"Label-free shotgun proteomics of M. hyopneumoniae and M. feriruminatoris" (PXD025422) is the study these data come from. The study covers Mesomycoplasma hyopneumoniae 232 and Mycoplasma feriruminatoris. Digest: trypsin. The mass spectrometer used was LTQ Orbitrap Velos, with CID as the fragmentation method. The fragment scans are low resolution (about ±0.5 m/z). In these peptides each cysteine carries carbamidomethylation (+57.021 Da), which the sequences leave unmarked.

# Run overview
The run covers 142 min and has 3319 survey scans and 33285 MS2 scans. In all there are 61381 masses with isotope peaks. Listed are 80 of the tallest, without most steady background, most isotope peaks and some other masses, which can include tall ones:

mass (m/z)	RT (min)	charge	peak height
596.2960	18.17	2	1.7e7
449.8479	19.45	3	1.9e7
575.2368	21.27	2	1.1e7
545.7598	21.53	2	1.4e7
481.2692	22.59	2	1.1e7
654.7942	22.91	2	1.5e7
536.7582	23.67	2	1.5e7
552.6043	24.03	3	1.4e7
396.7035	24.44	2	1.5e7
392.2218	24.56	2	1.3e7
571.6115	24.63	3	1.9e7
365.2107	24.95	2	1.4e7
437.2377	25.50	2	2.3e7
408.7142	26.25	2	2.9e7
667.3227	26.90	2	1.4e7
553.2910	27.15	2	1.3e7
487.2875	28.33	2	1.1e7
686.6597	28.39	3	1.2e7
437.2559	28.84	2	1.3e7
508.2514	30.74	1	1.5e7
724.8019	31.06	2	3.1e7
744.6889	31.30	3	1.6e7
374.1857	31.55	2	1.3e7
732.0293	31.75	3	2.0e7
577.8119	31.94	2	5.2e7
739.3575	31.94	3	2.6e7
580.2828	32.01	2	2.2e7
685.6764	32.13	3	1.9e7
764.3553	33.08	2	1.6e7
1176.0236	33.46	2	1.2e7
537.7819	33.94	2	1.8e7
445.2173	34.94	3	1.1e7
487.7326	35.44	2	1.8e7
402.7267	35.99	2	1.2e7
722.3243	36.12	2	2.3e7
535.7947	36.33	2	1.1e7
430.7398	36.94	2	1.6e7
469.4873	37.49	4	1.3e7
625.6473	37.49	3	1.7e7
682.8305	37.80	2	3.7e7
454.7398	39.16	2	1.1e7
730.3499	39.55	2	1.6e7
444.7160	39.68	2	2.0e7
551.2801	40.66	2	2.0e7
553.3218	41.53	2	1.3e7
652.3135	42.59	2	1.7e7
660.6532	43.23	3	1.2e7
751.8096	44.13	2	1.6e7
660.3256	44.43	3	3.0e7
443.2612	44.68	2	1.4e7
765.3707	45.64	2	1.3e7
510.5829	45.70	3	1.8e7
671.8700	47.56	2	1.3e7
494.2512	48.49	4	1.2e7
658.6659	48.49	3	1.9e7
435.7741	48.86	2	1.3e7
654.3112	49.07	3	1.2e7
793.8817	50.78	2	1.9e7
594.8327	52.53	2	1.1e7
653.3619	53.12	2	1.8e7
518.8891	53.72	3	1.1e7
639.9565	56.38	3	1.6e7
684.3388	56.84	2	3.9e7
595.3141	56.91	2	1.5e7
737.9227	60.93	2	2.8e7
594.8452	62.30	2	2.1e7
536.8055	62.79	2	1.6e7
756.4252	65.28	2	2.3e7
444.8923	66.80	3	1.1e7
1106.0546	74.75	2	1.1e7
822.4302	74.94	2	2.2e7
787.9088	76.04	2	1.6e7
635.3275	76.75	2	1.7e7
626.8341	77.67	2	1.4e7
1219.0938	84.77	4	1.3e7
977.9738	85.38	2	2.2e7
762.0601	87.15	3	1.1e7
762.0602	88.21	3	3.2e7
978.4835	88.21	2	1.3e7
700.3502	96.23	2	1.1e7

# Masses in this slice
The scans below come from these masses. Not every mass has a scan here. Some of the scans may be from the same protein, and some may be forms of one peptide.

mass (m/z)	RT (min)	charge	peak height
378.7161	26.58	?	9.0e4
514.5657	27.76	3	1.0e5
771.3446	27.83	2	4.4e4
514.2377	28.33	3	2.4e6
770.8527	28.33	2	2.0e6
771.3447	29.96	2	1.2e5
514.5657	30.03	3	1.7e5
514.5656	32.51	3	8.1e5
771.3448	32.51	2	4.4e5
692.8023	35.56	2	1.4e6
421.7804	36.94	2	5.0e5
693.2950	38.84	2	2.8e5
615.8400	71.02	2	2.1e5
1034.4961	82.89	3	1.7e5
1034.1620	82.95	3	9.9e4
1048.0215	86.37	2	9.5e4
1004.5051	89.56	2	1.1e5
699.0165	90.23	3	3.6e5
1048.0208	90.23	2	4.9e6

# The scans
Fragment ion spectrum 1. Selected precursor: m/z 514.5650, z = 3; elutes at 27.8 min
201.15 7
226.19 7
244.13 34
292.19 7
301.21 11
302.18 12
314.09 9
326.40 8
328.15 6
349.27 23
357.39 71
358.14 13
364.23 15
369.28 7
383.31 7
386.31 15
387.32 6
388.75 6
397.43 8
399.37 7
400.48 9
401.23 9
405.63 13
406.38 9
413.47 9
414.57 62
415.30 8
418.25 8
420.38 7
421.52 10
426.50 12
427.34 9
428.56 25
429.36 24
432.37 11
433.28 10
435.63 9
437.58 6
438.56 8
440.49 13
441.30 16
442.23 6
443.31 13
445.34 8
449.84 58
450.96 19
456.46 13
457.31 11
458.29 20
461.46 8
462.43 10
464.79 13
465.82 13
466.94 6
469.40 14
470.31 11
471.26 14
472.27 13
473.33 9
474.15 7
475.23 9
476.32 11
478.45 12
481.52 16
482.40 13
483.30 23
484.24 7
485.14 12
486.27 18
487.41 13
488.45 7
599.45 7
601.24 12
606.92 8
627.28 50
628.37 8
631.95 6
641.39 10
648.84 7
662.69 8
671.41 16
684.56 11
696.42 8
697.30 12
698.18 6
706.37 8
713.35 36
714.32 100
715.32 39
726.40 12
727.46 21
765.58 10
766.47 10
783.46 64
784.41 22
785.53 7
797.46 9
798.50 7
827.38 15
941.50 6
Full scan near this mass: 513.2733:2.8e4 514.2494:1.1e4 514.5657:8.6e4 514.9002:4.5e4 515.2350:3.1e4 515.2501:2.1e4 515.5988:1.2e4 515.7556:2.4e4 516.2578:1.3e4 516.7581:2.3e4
Assigned peaks: {"244.13": "a2", "301.21": "b5^2+", "414.57": "y7^2+ or b7^2+", "458.29": "b8^2+", "471.26": "y8^2+", "601.24": "b5", "627.28": "y5", "628.37": "y5 isotope", "697.30": "b6-H2O or y6-NH3", "714.32": "y6", "827.38": "y7", "941.50": "y8"}
Ranked matches: {"RDNNTNLSN[Deamidated]YSDK": "98%"}
From: Uncharacterized protein (mhp493, Q600G2, Mesomycoplasma hyopneumoniae)

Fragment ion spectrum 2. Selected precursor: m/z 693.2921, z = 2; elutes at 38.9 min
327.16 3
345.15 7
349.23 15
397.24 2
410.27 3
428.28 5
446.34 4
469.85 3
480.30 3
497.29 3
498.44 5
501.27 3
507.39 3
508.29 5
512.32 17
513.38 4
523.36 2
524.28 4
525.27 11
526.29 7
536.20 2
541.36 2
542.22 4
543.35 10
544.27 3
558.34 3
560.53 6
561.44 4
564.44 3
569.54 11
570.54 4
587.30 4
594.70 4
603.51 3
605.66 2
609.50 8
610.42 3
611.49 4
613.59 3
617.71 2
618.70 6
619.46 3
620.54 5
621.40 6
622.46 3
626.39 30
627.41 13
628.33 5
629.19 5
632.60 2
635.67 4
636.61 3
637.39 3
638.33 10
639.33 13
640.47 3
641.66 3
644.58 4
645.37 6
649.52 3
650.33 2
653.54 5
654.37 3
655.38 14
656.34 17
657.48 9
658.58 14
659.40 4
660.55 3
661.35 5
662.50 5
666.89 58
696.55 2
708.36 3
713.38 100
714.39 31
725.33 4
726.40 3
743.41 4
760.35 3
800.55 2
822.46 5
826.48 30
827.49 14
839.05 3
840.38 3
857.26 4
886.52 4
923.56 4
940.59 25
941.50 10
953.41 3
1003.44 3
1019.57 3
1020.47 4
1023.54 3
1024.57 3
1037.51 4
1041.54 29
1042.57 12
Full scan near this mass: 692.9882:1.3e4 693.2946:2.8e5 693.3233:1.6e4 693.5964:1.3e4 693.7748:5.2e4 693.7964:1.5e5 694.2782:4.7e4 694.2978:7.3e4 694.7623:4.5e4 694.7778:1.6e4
Assigned peaks: {"327.16": "b3-H2O", "345.15": "b3", "349.23": "y3", "428.28": "b4-H2O", "512.32": "y4", "513.38": "y4 isotope", "542.22": "b5-H2O", "543.35": "b5-NH3", "544.27": "b5-NH3 isotope", "569.54": "y10-H2O^2+", "626.39": "y5", "627.41": "y5 isotope", "655.38": "b6-H2O", "656.34": "b6-NH3", "657.48": "b6-NH3 isotope", "713.38": "y6", "714.39": "y6 isotope", "760.35": "b7", "826.48": "y7", "827.49": "y7 isotope", "940.59": "y8", "941.50": "y8 isotope", "1019.57": "b9-H2O", "1020.47": "b9-NH3", "1023.54": "y9-H2O", "1037.51": "b9", "1041.54": "y9", "1042.57": "y9 isotope"}
Ranked matches: {"DN[Deamidated]NTNLSNYSDK": "60%", "DNN[Deamidated]TNLSNYSDK": "40%"}
The peaks do not settle the modification site.
From: Uncharacterized protein (mhp493, Q600G2, Mesomycoplasma hyopneumoniae)

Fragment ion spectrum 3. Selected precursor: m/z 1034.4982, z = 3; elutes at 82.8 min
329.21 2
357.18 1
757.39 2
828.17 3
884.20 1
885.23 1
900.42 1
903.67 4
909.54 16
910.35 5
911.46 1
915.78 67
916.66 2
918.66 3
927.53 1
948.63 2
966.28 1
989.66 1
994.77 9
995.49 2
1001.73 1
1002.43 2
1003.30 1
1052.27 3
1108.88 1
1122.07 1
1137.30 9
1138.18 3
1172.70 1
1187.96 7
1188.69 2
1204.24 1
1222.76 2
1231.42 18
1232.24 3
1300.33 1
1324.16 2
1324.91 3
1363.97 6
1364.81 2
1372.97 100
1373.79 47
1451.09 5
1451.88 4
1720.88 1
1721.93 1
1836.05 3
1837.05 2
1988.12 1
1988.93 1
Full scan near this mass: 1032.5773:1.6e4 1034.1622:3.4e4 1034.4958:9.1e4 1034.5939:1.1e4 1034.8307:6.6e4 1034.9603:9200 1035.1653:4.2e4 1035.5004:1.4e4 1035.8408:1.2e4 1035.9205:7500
Assigned peaks: {"828.17": "y16^2+", "909.54": "y9", "910.35": "y9 isotope", "915.78": "y26^3+ or b18-H2O^2+", "994.77": "y19^2+", "1052.27": "y20^2+", "1137.30": "y22^2+", "1187.96": "y23^2+", "1231.42": "y24^2+", "1324.16": "y25^2+", "1372.97": "y26^2+", "1451.09": "y28^2+"}
Ranked matches: {"SIGVPWSTGLDGYIGSEQTKDGTSSSSQQK at M+1": "50%", "SIGVPWSTGLDGYIGSEQTKDGTSSSSQQ[Deamidated]K": "15%", "SIGVPWSTGLDGYIGSEQTKDGTSSSSQ[Deamidated]QK": "15%", "SIGVPWSTGLDGYIGSEQ[Deamidated]TKDGTSSSSQQK": "10%"}
Either deamidation, or the instrument picked a heavier isotope.
From: Uncharacterized protein (mhp493, Q600G2, Mesomycoplasma hyopneumoniae)

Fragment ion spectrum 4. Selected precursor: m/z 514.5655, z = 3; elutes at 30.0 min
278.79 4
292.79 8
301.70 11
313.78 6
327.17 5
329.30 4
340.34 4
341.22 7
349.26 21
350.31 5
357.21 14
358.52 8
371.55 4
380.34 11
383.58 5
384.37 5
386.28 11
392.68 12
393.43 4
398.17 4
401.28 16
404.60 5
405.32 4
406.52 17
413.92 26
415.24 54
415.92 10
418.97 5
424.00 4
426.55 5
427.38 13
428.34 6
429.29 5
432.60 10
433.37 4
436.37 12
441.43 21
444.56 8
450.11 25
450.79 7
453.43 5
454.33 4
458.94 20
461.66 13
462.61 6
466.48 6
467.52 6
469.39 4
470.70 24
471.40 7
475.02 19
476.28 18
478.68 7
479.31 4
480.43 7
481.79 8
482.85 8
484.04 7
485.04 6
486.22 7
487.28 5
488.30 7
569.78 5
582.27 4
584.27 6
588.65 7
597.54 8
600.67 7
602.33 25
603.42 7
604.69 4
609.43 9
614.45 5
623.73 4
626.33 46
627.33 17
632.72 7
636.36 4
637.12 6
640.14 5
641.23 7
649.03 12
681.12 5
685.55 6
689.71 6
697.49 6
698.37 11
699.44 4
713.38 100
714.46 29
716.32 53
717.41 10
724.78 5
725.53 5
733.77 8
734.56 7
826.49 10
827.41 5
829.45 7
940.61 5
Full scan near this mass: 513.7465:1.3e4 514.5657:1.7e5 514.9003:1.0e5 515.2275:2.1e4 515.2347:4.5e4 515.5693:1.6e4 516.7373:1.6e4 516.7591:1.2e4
Assigned peaks: {"301.70": "b5^2+", "349.26": "y3", "350.31": "y3 isotope", "357.21": "y6^2+", "386.28": "b3", "413.92": "y7^2+", "415.24": "b7^2+", "458.94": "b8^2+", "470.70": "y8^2+", "584.27": "b5-H2O", "597.54": "b10^2+", "602.33": "b5", "603.42": "b5 isotope", "626.33": "y5", "627.33": "y5 isotope", "698.37": "b12^2+ or b6-H2O", "713.38": "y6", "714.46": "y6 isotope", "716.32": "b6", "717.41": "b6 isotope", "826.49": "y7", "827.41": "y7 isotope", "829.45": "b7"}
Ranked matches: {"RDNN[Deamidated]TNLSNYSDK": "70%", "RDN[Deamidated]NTNLSNYSDK": "25%"}
The peaks do not settle the modification site.
From: Uncharacterized protein (mhp493, Q600G2, Mesomycoplasma hyopneumoniae)

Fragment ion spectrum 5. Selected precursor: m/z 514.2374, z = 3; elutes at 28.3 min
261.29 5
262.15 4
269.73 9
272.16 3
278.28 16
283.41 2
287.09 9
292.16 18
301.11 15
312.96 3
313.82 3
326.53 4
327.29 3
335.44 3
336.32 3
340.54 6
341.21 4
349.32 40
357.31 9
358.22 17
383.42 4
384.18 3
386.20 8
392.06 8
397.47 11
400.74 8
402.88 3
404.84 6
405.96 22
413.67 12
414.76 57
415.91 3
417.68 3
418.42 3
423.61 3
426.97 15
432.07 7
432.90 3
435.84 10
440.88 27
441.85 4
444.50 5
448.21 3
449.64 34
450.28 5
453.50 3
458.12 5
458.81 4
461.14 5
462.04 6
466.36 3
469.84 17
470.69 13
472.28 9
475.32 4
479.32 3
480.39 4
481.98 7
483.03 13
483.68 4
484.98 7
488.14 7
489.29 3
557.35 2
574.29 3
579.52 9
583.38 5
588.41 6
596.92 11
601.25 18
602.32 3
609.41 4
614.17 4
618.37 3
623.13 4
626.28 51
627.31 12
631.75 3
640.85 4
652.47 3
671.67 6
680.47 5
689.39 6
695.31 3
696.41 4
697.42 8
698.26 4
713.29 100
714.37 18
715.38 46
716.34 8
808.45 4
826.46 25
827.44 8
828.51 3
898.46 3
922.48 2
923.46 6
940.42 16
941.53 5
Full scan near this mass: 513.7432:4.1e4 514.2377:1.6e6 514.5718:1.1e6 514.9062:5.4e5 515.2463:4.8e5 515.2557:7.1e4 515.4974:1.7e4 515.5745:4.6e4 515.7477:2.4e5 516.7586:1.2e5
Assigned peaks: {"272.16": "b2", "301.11": "b5^2+", "349.32": "y3 or b6-H2O^2+", "357.31": "y6^2+", "358.22": "a3 or b6^2+", "386.20": "b3", "413.67": "y7^2+", "414.76": "b7^2+", "596.92": "b10^2+", "601.25": "b5", "602.32": "b5 isotope", "626.28": "y5", "627.31": "y5 isotope", "713.29": "y6", "714.37": "y6 isotope", "715.38": "b6", "716.34": "b6 isotope", "826.46": "y7", "827.44": "y7 isotope", "940.42": "y8", "941.53": "y8 isotope"}
Ranked matches: {"RDNNTNLSNYSDK": "99%"}
From: Uncharacterized protein (mhp493, Q600G2, Mesomycoplasma hyopneumoniae)

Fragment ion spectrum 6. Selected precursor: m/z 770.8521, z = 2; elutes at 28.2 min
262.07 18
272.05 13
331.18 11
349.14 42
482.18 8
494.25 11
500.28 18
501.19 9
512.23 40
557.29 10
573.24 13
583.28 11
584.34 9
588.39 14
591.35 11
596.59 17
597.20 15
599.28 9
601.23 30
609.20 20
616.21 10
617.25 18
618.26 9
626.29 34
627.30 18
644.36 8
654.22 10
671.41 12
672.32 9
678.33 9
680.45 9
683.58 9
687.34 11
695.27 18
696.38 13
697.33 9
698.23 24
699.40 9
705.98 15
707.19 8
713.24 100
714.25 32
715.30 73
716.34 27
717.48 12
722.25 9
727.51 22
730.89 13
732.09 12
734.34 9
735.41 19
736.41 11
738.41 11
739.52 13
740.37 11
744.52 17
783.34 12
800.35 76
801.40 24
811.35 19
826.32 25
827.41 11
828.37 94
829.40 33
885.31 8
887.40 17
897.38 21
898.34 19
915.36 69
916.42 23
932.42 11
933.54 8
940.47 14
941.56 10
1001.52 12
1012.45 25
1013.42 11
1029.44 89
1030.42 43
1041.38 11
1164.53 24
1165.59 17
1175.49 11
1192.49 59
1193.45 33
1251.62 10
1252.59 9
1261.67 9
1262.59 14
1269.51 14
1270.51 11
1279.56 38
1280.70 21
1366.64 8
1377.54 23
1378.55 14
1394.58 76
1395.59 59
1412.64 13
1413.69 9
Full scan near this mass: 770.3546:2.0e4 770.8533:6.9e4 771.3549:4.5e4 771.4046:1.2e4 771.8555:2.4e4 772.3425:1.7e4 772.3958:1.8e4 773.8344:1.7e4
The same neutral mass as scan 5, at another charge and at about the same time. The peaks in common include that scan's b2, b5, b6, y5, y6, y7 and y8.
Assigned peaks: {"262.07": "y2", "272.05": "b2", "331.18": "y3-H2O", "349.14": "y3", "482.18": "b4-H2O", "500.28": "b4", "512.23": "y4", "573.24": "a5", "583.28": "b5-H2O", "601.23": "b5", "609.20": "y5-NH3", "626.29": "y5", "627.30": "y5 isotope", "695.27": "y6-H2O", "698.23": "b6-NH3", "699.40": "b6-NH3 isotope", "713.24": "y6", "714.25": "y6 isotope", "715.30": "b6", "716.34": "b6 isotope", "811.35": "b7-NH3", "826.32": "y7", "827.41": "y7 isotope", "828.37": "b7", "829.40": "b7 isotope", "897.38": "b8-H2O", "915.36": "b8", "916.42": "b8 isotope", "940.47": "y8", "941.56": "y8 isotope", "1012.45": "b9-NH3", "1013.42": "b9-NH3 isotope", "1029.44": "b9", "1030.42": "b9 isotope", "1041.38": "y9", "1175.49": "b10-NH3", "1192.49": "b10", "1193.45": "b10 isotope", "1269.51": "y11", "1270.51": "y11 isotope", "1279.56": "b11", "1280.70": "b11 isotope", "1377.54": "b12-NH3", "1378.55": "b12-NH3 isotope", "1394.58": "b12", "1395.59": "b12 isotope"}
Ranked matches: {"RDNNTNLSNYSDK": "99%"}
From: Uncharacterized protein (mhp493, Q600G2, Mesomycoplasma hyopneumoniae)

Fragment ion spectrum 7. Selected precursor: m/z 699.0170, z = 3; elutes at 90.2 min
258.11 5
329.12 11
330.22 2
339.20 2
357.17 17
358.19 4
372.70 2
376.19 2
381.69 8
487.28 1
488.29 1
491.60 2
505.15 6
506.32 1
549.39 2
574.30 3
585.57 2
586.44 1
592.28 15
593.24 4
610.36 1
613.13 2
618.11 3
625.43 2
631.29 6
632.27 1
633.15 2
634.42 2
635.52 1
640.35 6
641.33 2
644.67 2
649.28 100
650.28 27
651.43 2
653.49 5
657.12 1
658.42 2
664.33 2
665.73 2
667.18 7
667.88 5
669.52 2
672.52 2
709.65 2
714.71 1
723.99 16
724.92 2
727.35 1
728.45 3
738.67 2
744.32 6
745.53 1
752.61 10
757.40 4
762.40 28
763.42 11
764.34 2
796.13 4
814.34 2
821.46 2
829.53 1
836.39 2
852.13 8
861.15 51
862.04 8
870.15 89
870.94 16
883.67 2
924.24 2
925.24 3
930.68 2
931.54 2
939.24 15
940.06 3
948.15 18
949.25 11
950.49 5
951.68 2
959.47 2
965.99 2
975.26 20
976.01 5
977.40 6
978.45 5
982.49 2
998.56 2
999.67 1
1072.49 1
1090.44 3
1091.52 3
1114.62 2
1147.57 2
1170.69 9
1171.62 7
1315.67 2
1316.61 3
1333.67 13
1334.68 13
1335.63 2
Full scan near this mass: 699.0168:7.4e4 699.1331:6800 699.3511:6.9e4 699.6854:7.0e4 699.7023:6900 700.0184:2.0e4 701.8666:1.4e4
Assigned peaks: {"258.11": "b3", "329.12": "a4", "339.20": "b4-H2O", "357.17": "b4", "381.69": "y7^2+", "505.15": "y4", "506.32": "y4 isotope", "549.39": "y10^2+", "574.30": "y5-H2O", "592.28": "y5", "593.24": "y5 isotope", "631.29": "y6-H2O", "632.27": "y6-H2O isotope", "640.35": "b6", "641.33": "b6 isotope", "649.28": "y6", "650.28": "y6 isotope", "658.42": "b13-H2O^2+", "723.99": "b14^2+", "728.45": "y14^2+", "752.61": "b15^2+", "762.40": "y7", "763.42": "y7 isotope", "796.13": "b16^2+", "821.46": "y15^2+", "870.15": "y16^2+", "939.24": "y18-H2O^2+", "948.15": "y18^2+", "965.99": "b19-H2O^2+", "975.26": "b19^2+", "998.56": "b10", "999.67": "b10 isotope", "1170.69": "b12", "1171.62": "b12 isotope", "1315.67": "b13-H2O", "1333.67": "b13", "1334.68": "b13 isotope"}
Ranked matches: {"SIGVPWSTGLDGYIGSEQTK": "99%"}
From: Uncharacterized protein (mhp493, Q600G2, Mesomycoplasma hyopneumoniae)

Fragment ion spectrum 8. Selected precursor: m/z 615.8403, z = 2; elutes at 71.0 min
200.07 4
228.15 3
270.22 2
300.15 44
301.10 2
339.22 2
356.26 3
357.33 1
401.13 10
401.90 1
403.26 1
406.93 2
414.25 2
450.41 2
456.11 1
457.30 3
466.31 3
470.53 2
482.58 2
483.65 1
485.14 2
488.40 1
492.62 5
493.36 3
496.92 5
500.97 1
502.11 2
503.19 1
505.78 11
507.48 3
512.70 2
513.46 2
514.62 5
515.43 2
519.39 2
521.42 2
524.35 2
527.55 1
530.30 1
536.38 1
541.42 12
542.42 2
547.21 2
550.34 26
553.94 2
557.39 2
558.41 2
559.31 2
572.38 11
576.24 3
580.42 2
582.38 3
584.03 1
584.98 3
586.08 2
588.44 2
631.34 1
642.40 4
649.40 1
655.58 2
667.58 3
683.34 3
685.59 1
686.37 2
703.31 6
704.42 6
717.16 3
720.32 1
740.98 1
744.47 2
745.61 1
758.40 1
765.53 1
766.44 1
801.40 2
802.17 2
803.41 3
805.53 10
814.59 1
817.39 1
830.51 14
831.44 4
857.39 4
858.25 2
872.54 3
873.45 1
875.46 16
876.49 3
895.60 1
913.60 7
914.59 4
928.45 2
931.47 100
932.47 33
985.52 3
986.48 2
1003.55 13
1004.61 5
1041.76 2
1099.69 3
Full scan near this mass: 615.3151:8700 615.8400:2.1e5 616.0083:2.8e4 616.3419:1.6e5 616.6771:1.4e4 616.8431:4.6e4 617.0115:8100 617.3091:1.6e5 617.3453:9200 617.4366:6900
Assigned peaks: {"200.07": "a2", "228.15": "b2", "300.15": "y3", "356.26": "b3", "401.13": "y4", "505.78": "b9-H2O^2+", "541.42": "b10-H2O^2+", "582.38": "b5", "683.34": "b6", "830.51": "b7", "831.44": "b7 isotope", "857.39": "y8-H2O", "858.25": "y8-H2O isotope", "875.46": "y8", "876.49": "y8 isotope", "931.47": "b8", "932.47": "b8 isotope", "985.52": "y9-H2O", "1003.55": "y9", "1004.61": "y9 isotope"}
Ranked matches: {"NIKPETFTPAL": "99%"}
From: Uncharacterized protein (mhp493, Q600G2, Mesomycoplasma hyopneumoniae)

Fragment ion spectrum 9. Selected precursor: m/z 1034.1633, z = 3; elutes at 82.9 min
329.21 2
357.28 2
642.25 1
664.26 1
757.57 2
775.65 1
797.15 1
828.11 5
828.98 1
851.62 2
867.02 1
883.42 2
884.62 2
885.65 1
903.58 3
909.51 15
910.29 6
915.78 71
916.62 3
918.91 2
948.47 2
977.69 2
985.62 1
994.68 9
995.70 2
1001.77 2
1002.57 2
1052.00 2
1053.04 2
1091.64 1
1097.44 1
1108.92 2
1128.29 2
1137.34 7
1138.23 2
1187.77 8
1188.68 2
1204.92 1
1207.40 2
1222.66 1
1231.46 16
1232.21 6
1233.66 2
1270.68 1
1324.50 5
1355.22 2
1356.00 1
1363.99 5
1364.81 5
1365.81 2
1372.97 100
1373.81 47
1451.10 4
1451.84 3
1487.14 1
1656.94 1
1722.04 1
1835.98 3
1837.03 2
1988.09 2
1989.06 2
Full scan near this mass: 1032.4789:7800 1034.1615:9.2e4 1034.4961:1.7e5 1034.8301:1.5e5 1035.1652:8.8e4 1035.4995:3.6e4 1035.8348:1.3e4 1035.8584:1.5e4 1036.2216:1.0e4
Against scan 7, the neutral mass is about 1005.44 Da heavier. Moved by the same mass, divided by the ion's charge: that scan's y7^2+ to 884.62 (y17^2+ here), y14^2+ to 1231.46 (y24^2+ here), y15^2+ to 1324.50 (y25^2+ here), y16^2+ to 1372.97 (y26^2+ here), y18^2+ to 1451.10 (y28^2+ here).
Assigned peaks: {"828.11": "y16^2+", "884.62": "y17^2+", "909.51": "y9", "915.78": "y26^3+ or b18-H2O^2+", "994.68": "y19^2+", "1108.92": "y21^2+", "1137.34": "y22^2+", "1187.77": "y23^2+", "1231.46": "y24^2+", "1324.50": "y25^2+", "1372.97": "y26^2+", "1451.10": "y28^2+"}
Ranked matches: {"SIGVPWSTGLDGYIGSEQTKDGTSSSSQQK": "90%"}
From: Uncharacterized protein (mhp493, Q600G2, Mesomycoplasma hyopneumoniae)

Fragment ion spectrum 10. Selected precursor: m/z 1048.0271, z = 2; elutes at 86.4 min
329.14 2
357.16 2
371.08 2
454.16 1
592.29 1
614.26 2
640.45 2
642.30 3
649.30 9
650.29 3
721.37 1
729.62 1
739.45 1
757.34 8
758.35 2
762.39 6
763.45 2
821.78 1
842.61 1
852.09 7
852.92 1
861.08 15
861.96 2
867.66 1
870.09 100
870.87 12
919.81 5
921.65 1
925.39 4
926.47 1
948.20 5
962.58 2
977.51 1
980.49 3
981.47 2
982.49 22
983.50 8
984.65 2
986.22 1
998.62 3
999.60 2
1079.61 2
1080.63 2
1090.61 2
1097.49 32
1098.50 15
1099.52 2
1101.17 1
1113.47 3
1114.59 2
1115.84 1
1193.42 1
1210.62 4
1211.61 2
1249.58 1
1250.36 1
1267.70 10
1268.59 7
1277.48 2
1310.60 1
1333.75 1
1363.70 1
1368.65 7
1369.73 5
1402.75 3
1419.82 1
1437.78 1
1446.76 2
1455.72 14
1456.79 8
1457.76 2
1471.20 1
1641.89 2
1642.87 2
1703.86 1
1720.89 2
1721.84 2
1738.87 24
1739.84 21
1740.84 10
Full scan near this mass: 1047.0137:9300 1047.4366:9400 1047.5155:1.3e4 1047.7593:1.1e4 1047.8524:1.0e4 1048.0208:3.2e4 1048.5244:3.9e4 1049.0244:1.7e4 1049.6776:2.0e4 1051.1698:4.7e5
The same neutral mass as scan 7, at another charge, but 4 min earlier. Recurring here: that scan's b10, y5, y6, y7, y16^2+ and y18^2+.
Assigned peaks: {"592.29": "y5", "649.30": "y6", "650.29": "y6 isotope", "762.39": "y7", "763.45": "y7 isotope", "861.08": "y16-H2O^2+", "870.09": "y16^2+", "925.39": "y8", "926.47": "y8 isotope", "948.20": "y18^2+", "980.49": "b10-H2O", "981.47": "b10-H2O isotope", "982.49": "y9", "983.50": "y9 isotope", "998.62": "b10", "1079.61": "y10-H2O", "1080.63": "y10-NH3", "1097.49": "y10", "1098.50": "y10 isotope", "1113.47": "b11", "1114.59": "b11 isotope", "1210.62": "y11", "1211.61": "y11 isotope", "1267.70": "y12", "1268.59": "y12 isotope", "1368.65": "y13", "1369.73": "y13 isotope", "1446.76": "b14", "1455.72": "y14", "1456.79": "y14 isotope", "1641.89": "y15", "1642.87": "y15 isotope", "1738.87": "y16", "1739.84": "y16 isotope"}
Ranked matches: {"SIGVPWSTGLDGYIGSEQTK": "90%"}
From: Uncharacterized protein (mhp493, Q600G2, Mesomycoplasma hyopneumoniae)

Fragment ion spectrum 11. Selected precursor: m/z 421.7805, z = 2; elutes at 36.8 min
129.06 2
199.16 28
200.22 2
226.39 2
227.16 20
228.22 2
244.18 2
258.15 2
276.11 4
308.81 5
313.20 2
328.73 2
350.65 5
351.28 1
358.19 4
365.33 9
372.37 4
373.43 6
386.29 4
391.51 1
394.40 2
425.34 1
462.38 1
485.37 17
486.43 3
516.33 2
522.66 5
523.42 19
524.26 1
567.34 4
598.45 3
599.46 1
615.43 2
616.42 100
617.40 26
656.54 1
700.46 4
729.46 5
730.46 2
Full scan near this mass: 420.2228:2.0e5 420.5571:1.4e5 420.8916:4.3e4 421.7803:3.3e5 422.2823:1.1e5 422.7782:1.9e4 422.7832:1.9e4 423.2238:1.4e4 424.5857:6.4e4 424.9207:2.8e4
Assigned peaks: {"199.16": "a2", "227.16": "b2", "244.18": "y2", "308.81": "y5^2+", "358.19": "b3", "365.33": "y6^2+", "372.37": "y3", "485.37": "y4", "486.43": "y4 isotope", "598.45": "y5-H2O", "616.42": "y5", "617.40": "y5 isotope", "729.46": "y6", "730.46": "y6 isotope"}
Ranked matches: {"IIMIKPK": "99%"}
From: Uncharacterized protein (mhp493, Q600G2, Mesomycoplasma hyopneumoniae)

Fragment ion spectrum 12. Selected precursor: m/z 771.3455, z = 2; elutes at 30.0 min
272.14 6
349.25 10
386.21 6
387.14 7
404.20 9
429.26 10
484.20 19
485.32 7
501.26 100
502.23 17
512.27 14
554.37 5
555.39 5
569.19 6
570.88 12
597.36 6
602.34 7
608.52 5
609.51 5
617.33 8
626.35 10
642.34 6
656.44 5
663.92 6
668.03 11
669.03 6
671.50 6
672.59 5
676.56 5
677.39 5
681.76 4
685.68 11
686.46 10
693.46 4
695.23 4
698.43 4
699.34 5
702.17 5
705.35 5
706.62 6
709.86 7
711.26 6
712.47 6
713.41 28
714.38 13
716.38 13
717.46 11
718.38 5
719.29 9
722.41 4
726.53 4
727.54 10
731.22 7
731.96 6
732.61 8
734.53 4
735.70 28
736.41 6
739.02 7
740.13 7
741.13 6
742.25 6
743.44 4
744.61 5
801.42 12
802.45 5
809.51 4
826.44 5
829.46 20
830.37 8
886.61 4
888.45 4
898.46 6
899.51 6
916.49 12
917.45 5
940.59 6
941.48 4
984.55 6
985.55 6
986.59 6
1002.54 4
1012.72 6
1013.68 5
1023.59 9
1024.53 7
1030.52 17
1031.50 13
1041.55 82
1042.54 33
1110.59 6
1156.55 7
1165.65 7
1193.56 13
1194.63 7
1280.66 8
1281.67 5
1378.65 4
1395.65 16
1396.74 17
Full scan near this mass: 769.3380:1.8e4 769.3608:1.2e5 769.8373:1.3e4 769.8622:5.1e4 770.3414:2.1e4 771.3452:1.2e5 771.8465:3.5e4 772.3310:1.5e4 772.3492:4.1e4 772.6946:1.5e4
Relative to scan 5, the neutral mass is about 0.99 Da heavier. The peaks in common include that scan's b2, b3, y5, y6, y7 and y8.
Assigned peaks: {"272.14": "b2", "349.25": "y3", "386.21": "b3", "484.20": "b4-NH3", "485.32": "b4-NH3 isotope", "501.26": "b4", "502.23": "b4 isotope", "512.27": "y4", "602.34": "b5", "626.35": "y5", "699.34": "b6-NH3", "713.41": "y6", "714.38": "y6 isotope", "716.38": "b6", "801.42": "a7", "809.51": "y7-NH3", "826.44": "y7", "829.46": "b7", "830.37": "b7 isotope", "888.45": "a8", "898.46": "b8-H2O", "899.51": "b8-NH3", "916.49": "b8", "917.45": "b8 isotope", "940.59": "y8", "941.48": "y8 isotope", "1002.54": "a9", "1023.59": "y9-H2O", "1030.52": "b9", "1031.50": "b9 isotope", "1041.55": "y9", "1042.54": "y9 isotope", "1156.55": "y10", "1193.56": "b10", "1194.63": "b10 isotope", "1280.66": "b11", "1281.67": "b11 isotope", "1378.65": "b12-NH3", "1395.65": "b12", "1396.74": "b12 isotope"}
Ranked matches: {"RDNN[Deamidated]TNLSNYSDK": "98%"}
From: Uncharacterized protein (mhp493, Q600G2, Mesomycoplasma hyopneumoniae)

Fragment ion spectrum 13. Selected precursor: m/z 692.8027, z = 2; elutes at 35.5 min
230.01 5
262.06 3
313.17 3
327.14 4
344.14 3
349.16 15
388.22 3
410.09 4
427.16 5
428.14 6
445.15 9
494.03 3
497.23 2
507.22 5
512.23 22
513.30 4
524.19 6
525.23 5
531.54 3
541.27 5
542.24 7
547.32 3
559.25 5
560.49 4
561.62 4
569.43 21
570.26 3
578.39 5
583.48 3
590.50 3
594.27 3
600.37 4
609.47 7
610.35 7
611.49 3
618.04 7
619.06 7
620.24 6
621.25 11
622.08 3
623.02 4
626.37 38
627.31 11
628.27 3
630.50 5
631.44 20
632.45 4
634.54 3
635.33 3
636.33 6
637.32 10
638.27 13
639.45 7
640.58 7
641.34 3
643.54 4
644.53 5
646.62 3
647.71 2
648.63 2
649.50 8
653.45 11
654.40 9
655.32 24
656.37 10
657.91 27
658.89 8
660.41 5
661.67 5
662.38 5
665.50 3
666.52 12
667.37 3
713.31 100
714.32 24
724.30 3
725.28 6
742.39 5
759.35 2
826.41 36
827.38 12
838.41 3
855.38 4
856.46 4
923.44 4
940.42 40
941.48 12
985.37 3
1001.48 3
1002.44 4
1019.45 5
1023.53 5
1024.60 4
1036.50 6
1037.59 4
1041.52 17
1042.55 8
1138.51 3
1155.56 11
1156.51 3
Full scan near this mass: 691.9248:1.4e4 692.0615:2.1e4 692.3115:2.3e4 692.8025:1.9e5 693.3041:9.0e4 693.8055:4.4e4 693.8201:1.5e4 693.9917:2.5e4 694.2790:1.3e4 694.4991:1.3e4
Against scan 6, this peptide measures about 156.10 Da lighter. Shared peaks include scan 6's y2, y3, y4, y5, y6, y7, y8 and y9. Moved by the same mass: scan 6's b4 to 344.14 (b3 here), b5 to 445.15 (b4 here), b6 to 559.25 (b5 here), b8 to 759.35 (b7 here), b10 to 1036.50 (b9 here).
Assigned peaks: {"230.01": "b2", "262.06": "y2", "327.14": "b3-NH3", "344.14": "b3", "349.16": "y3", "427.16": "b4-H2O", "428.14": "b4-NH3", "445.15": "b4", "512.23": "y4", "513.30": "y4 isotope", "541.27": "b5-H2O", "542.24": "b5-NH3", "559.25": "b5", "569.43": "y10-H2O^2+", "626.37": "y5", "627.31": "y5 isotope", "655.32": "b6-NH3", "656.37": "b6-NH3 isotope", "713.31": "y6", "714.32": "y6 isotope", "742.39": "b7-NH3", "759.35": "b7", "826.41": "y7", "827.38": "y7 isotope", "855.38": "b8-H2O", "923.44": "y8-NH3", "940.42": "y8", "941.48": "y8 isotope", "1019.45": "b9-NH3", "1023.53": "y9-H2O", "1036.50": "b9", "1037.59": "b9 isotope", "1041.52": "y9", "1042.55": "y9 isotope", "1138.51": "y10-NH3", "1155.56": "y10", "1156.51": "y10 isotope"}
Ranked matches: {"DNNTNLSNYSDK": "99%"}
From: Uncharacterized protein (mhp493, Q600G2, Mesomycoplasma hyopneumoniae)

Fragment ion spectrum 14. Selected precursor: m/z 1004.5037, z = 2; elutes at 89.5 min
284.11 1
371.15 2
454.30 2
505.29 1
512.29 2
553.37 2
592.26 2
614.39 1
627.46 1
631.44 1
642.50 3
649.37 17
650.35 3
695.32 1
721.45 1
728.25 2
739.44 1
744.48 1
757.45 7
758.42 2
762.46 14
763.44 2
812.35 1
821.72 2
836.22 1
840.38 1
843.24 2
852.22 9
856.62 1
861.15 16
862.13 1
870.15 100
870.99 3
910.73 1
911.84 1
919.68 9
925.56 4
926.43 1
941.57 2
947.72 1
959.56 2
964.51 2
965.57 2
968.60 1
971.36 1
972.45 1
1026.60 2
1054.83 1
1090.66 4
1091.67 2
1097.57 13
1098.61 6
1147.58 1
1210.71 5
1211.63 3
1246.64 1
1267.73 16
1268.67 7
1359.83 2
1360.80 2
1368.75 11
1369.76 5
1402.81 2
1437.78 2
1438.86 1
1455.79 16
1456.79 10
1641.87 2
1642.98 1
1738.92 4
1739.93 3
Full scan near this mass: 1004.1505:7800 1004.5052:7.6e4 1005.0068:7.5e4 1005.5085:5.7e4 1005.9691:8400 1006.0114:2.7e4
Relative to scan 7, this peptide measures about 87.04 Da lighter. The peaks in common include scan 7's y5, y6, y7 and y16^2+.
Assigned peaks: {"592.26": "y5", "649.37": "y6", "650.35": "y6 isotope", "762.46": "y7", "763.44": "y7 isotope", "861.15": "y16-H2O^2+", "870.15": "y16^2+", "919.68": "y17^2+", "925.56": "y8", "926.43": "y8 isotope", "965.57": "y9-NH3", "1026.60": "b10", "1097.57": "y10", "1098.61": "y10 isotope", "1210.71": "y11", "1211.63": "y11 isotope", "1267.73": "y12", "1268.67": "y12 isotope", "1359.83": "b13", "1360.80": "b13 isotope", "1368.75": "y13", "1369.76": "y13 isotope", "1437.78": "y14-H2O", "1455.79": "y14", "1456.79": "y14 isotope", "1738.92": "y16", "1739.93": "y16 isotope"}
Ranked matches: {"IGVPWSTGLDGYIGSEQTK": "99%"}
From: Uncharacterized protein (mhp493, Q600G2, Mesomycoplasma hyopneumoniae)

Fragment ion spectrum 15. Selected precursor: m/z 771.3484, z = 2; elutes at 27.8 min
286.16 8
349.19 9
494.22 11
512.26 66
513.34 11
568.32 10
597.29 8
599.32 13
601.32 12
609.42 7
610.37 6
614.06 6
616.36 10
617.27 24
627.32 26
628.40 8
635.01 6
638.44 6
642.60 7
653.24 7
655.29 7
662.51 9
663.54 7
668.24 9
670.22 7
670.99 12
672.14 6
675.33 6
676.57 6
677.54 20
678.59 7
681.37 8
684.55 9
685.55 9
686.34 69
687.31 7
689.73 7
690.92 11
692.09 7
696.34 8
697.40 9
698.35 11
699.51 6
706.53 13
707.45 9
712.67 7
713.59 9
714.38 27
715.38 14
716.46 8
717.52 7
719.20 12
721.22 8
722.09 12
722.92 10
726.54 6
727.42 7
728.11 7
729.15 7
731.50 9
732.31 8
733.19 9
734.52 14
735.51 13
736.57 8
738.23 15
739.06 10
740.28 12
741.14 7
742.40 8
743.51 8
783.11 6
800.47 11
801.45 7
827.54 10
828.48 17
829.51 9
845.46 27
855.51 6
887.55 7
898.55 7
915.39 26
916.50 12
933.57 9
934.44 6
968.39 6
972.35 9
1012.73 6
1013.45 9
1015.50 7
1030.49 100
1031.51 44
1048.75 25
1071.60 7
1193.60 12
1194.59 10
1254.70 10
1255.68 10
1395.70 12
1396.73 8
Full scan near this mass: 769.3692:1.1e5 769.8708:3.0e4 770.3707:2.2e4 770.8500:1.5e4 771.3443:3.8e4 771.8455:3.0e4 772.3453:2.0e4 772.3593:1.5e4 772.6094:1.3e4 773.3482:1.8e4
Same precursor as scan 12, but 2 min earlier. A modification may sit on another residue here, which would move the fragments between the two sites. Recurring here: that scan's b9, b10, b12, y3 and y4.
Assigned peaks: {"349.19": "y3", "512.26": "y4", "513.34": "y4 isotope", "601.32": "b5", "627.32": "y5", "628.40": "y5 isotope", "696.34": "y6-H2O", "697.40": "b6-H2O", "698.35": "b6-NH3 or b12^2+", "714.38": "y6", "800.47": "a7", "827.54": "y7", "828.48": "b7", "829.51": "b7 isotope", "887.55": "a8", "898.55": "b8-NH3", "915.39": "b8", "916.50": "b8 isotope", "1013.45": "b9-NH3", "1030.49": "b9", "1031.51": "b9 isotope", "1193.60": "b10", "1194.59": "b10 isotope", "1395.70": "b12", "1396.73": "b12 isotope"}
Ranked matches: {"RDNNTNLSN[Deamidated]YSDK": "99%"}
From: Uncharacterized protein (mhp493, Q600G2, Mesomycoplasma hyopneumoniae)

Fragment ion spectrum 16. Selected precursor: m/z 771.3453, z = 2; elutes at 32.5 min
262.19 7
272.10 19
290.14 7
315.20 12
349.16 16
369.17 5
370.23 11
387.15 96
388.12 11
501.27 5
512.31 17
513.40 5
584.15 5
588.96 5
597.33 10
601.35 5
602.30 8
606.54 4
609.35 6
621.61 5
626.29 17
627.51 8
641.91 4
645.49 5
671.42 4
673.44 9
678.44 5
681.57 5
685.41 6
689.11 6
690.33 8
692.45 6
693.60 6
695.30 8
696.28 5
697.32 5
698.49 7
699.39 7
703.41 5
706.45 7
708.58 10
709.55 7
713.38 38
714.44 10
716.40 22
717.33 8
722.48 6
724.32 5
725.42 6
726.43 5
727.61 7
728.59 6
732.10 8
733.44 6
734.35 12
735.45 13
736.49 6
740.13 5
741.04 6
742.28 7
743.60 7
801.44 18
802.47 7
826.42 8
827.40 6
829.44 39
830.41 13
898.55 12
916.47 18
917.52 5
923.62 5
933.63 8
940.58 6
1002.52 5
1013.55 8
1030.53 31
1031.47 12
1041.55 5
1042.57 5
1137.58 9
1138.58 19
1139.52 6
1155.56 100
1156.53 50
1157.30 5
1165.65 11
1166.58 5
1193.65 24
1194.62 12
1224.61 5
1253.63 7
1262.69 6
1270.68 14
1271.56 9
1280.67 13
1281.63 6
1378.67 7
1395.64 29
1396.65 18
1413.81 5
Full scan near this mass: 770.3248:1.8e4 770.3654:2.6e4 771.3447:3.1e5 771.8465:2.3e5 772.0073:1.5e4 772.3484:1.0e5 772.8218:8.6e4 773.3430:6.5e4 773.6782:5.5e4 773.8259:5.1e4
Same precursor as scan 12, but 2 min later. A modification may sit on another residue here, which would move the fragments between the two sites. The peaks in common include that scan's b12, y3, y4, y5, y6, y7, y8 and y9.
Assigned peaks: {"262.19": "y2", "272.10": "b2", "349.16": "y3", "369.17": "b3-H2O", "370.23": "b3-NH3", "387.15": "b3", "388.12": "b3 isotope", "501.27": "b4", "512.31": "y4", "513.40": "y4 isotope", "597.33": "b10^2+", "602.30": "b5", "609.35": "y5-NH3", "626.29": "y5", "695.30": "y6-H2O", "699.39": "b6-NH3", "713.38": "y6", "714.44": "y6 isotope", "716.40": "b6", "717.33": "b6 isotope", "801.44": "a7", "826.42": "y7", "829.44": "b7", "830.41": "b7 isotope", "898.55": "b8-H2O", "916.47": "b8", "917.52": "b8 isotope", "940.58": "y8", "1002.52": "a9", "1013.55": "b9-NH3", "1030.53": "b9", "1031.47": "b9 isotope", "1041.55": "y9", "1137.58": "y10-H2O", "1138.58": "y10-NH3", "1139.52": "y10-NH3 isotope", "1155.56": "y10", "1156.53": "y10 isotope", "1193.65": "b10", "1194.62": "b10 isotope", "1253.63": "y11-NH3", "1262.69": "b11-H2O", "1270.68": "y11", "1271.56": "y11 isotope", "1280.67": "b11", "1281.63": "b11 isotope", "1378.67": "b12-NH3", "1395.64": "b12", "1396.65": "b12 isotope"}
Ranked matches: {"RDN[Deamidated]NTNLSNYSDK": "95%"}
From: Uncharacterized protein (mhp493, Q600G2, Mesomycoplasma hyopneumoniae)

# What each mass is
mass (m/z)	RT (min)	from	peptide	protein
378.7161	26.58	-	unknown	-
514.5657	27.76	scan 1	RDNNTNLSN[Deamidated]YSDK	mhp493
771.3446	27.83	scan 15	RDNNTNLSN[Deamidated]YSDK	mhp493
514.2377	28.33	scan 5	RDNNTNLSNYSDK	mhp493
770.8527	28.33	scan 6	RDNNTNLSNYSDK	mhp493
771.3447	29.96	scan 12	RDNN[Deamidated]TNLSNYSDK	mhp493
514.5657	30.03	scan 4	RDNN[Deamidated]TNLSNYSDK (site uncertain)	mhp493
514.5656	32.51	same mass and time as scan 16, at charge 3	RDN[Deamidated]NTNLSNYSDK	mhp493
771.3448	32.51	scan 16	RDN[Deamidated]NTNLSNYSDK	mhp493
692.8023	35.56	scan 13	DNNTNLSNYSDK	mhp493
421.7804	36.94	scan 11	IIMIKPK	mhp493
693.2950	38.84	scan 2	DN[Deamidated]NTNLSNYSDK (site uncertain)	mhp493
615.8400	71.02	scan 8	NIKPETFTPAL	mhp493
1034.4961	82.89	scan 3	SIGVPWSTGLDGYIGSEQTKDGTSSSSQQK at M+1 (uncertain)	mhp493
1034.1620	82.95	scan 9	SIGVPWSTGLDGYIGSEQTKDGTSSSSQQK	mhp493
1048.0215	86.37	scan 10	SIGVPWSTGLDGYIGSEQTK	mhp493
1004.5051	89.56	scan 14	IGVPWSTGLDGYIGSEQTK	mhp493
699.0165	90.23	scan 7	SIGVPWSTGLDGYIGSEQTK	mhp493
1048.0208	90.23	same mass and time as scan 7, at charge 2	SIGVPWSTGLDGYIGSEQTK	mhp493

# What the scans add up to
- Scans 1, 2, 3, 4, 5, 6, 7, 8, 9, 10, 11, 12, 13, 14, 15 and 16: 7 peptides of Uncharacterized protein (mhp493, Q600G2, Mesomycoplasma hyopneumoniae). These scans cover residues 1400-1410, 1415-1434 and 1440-1469 of its 1879 residues.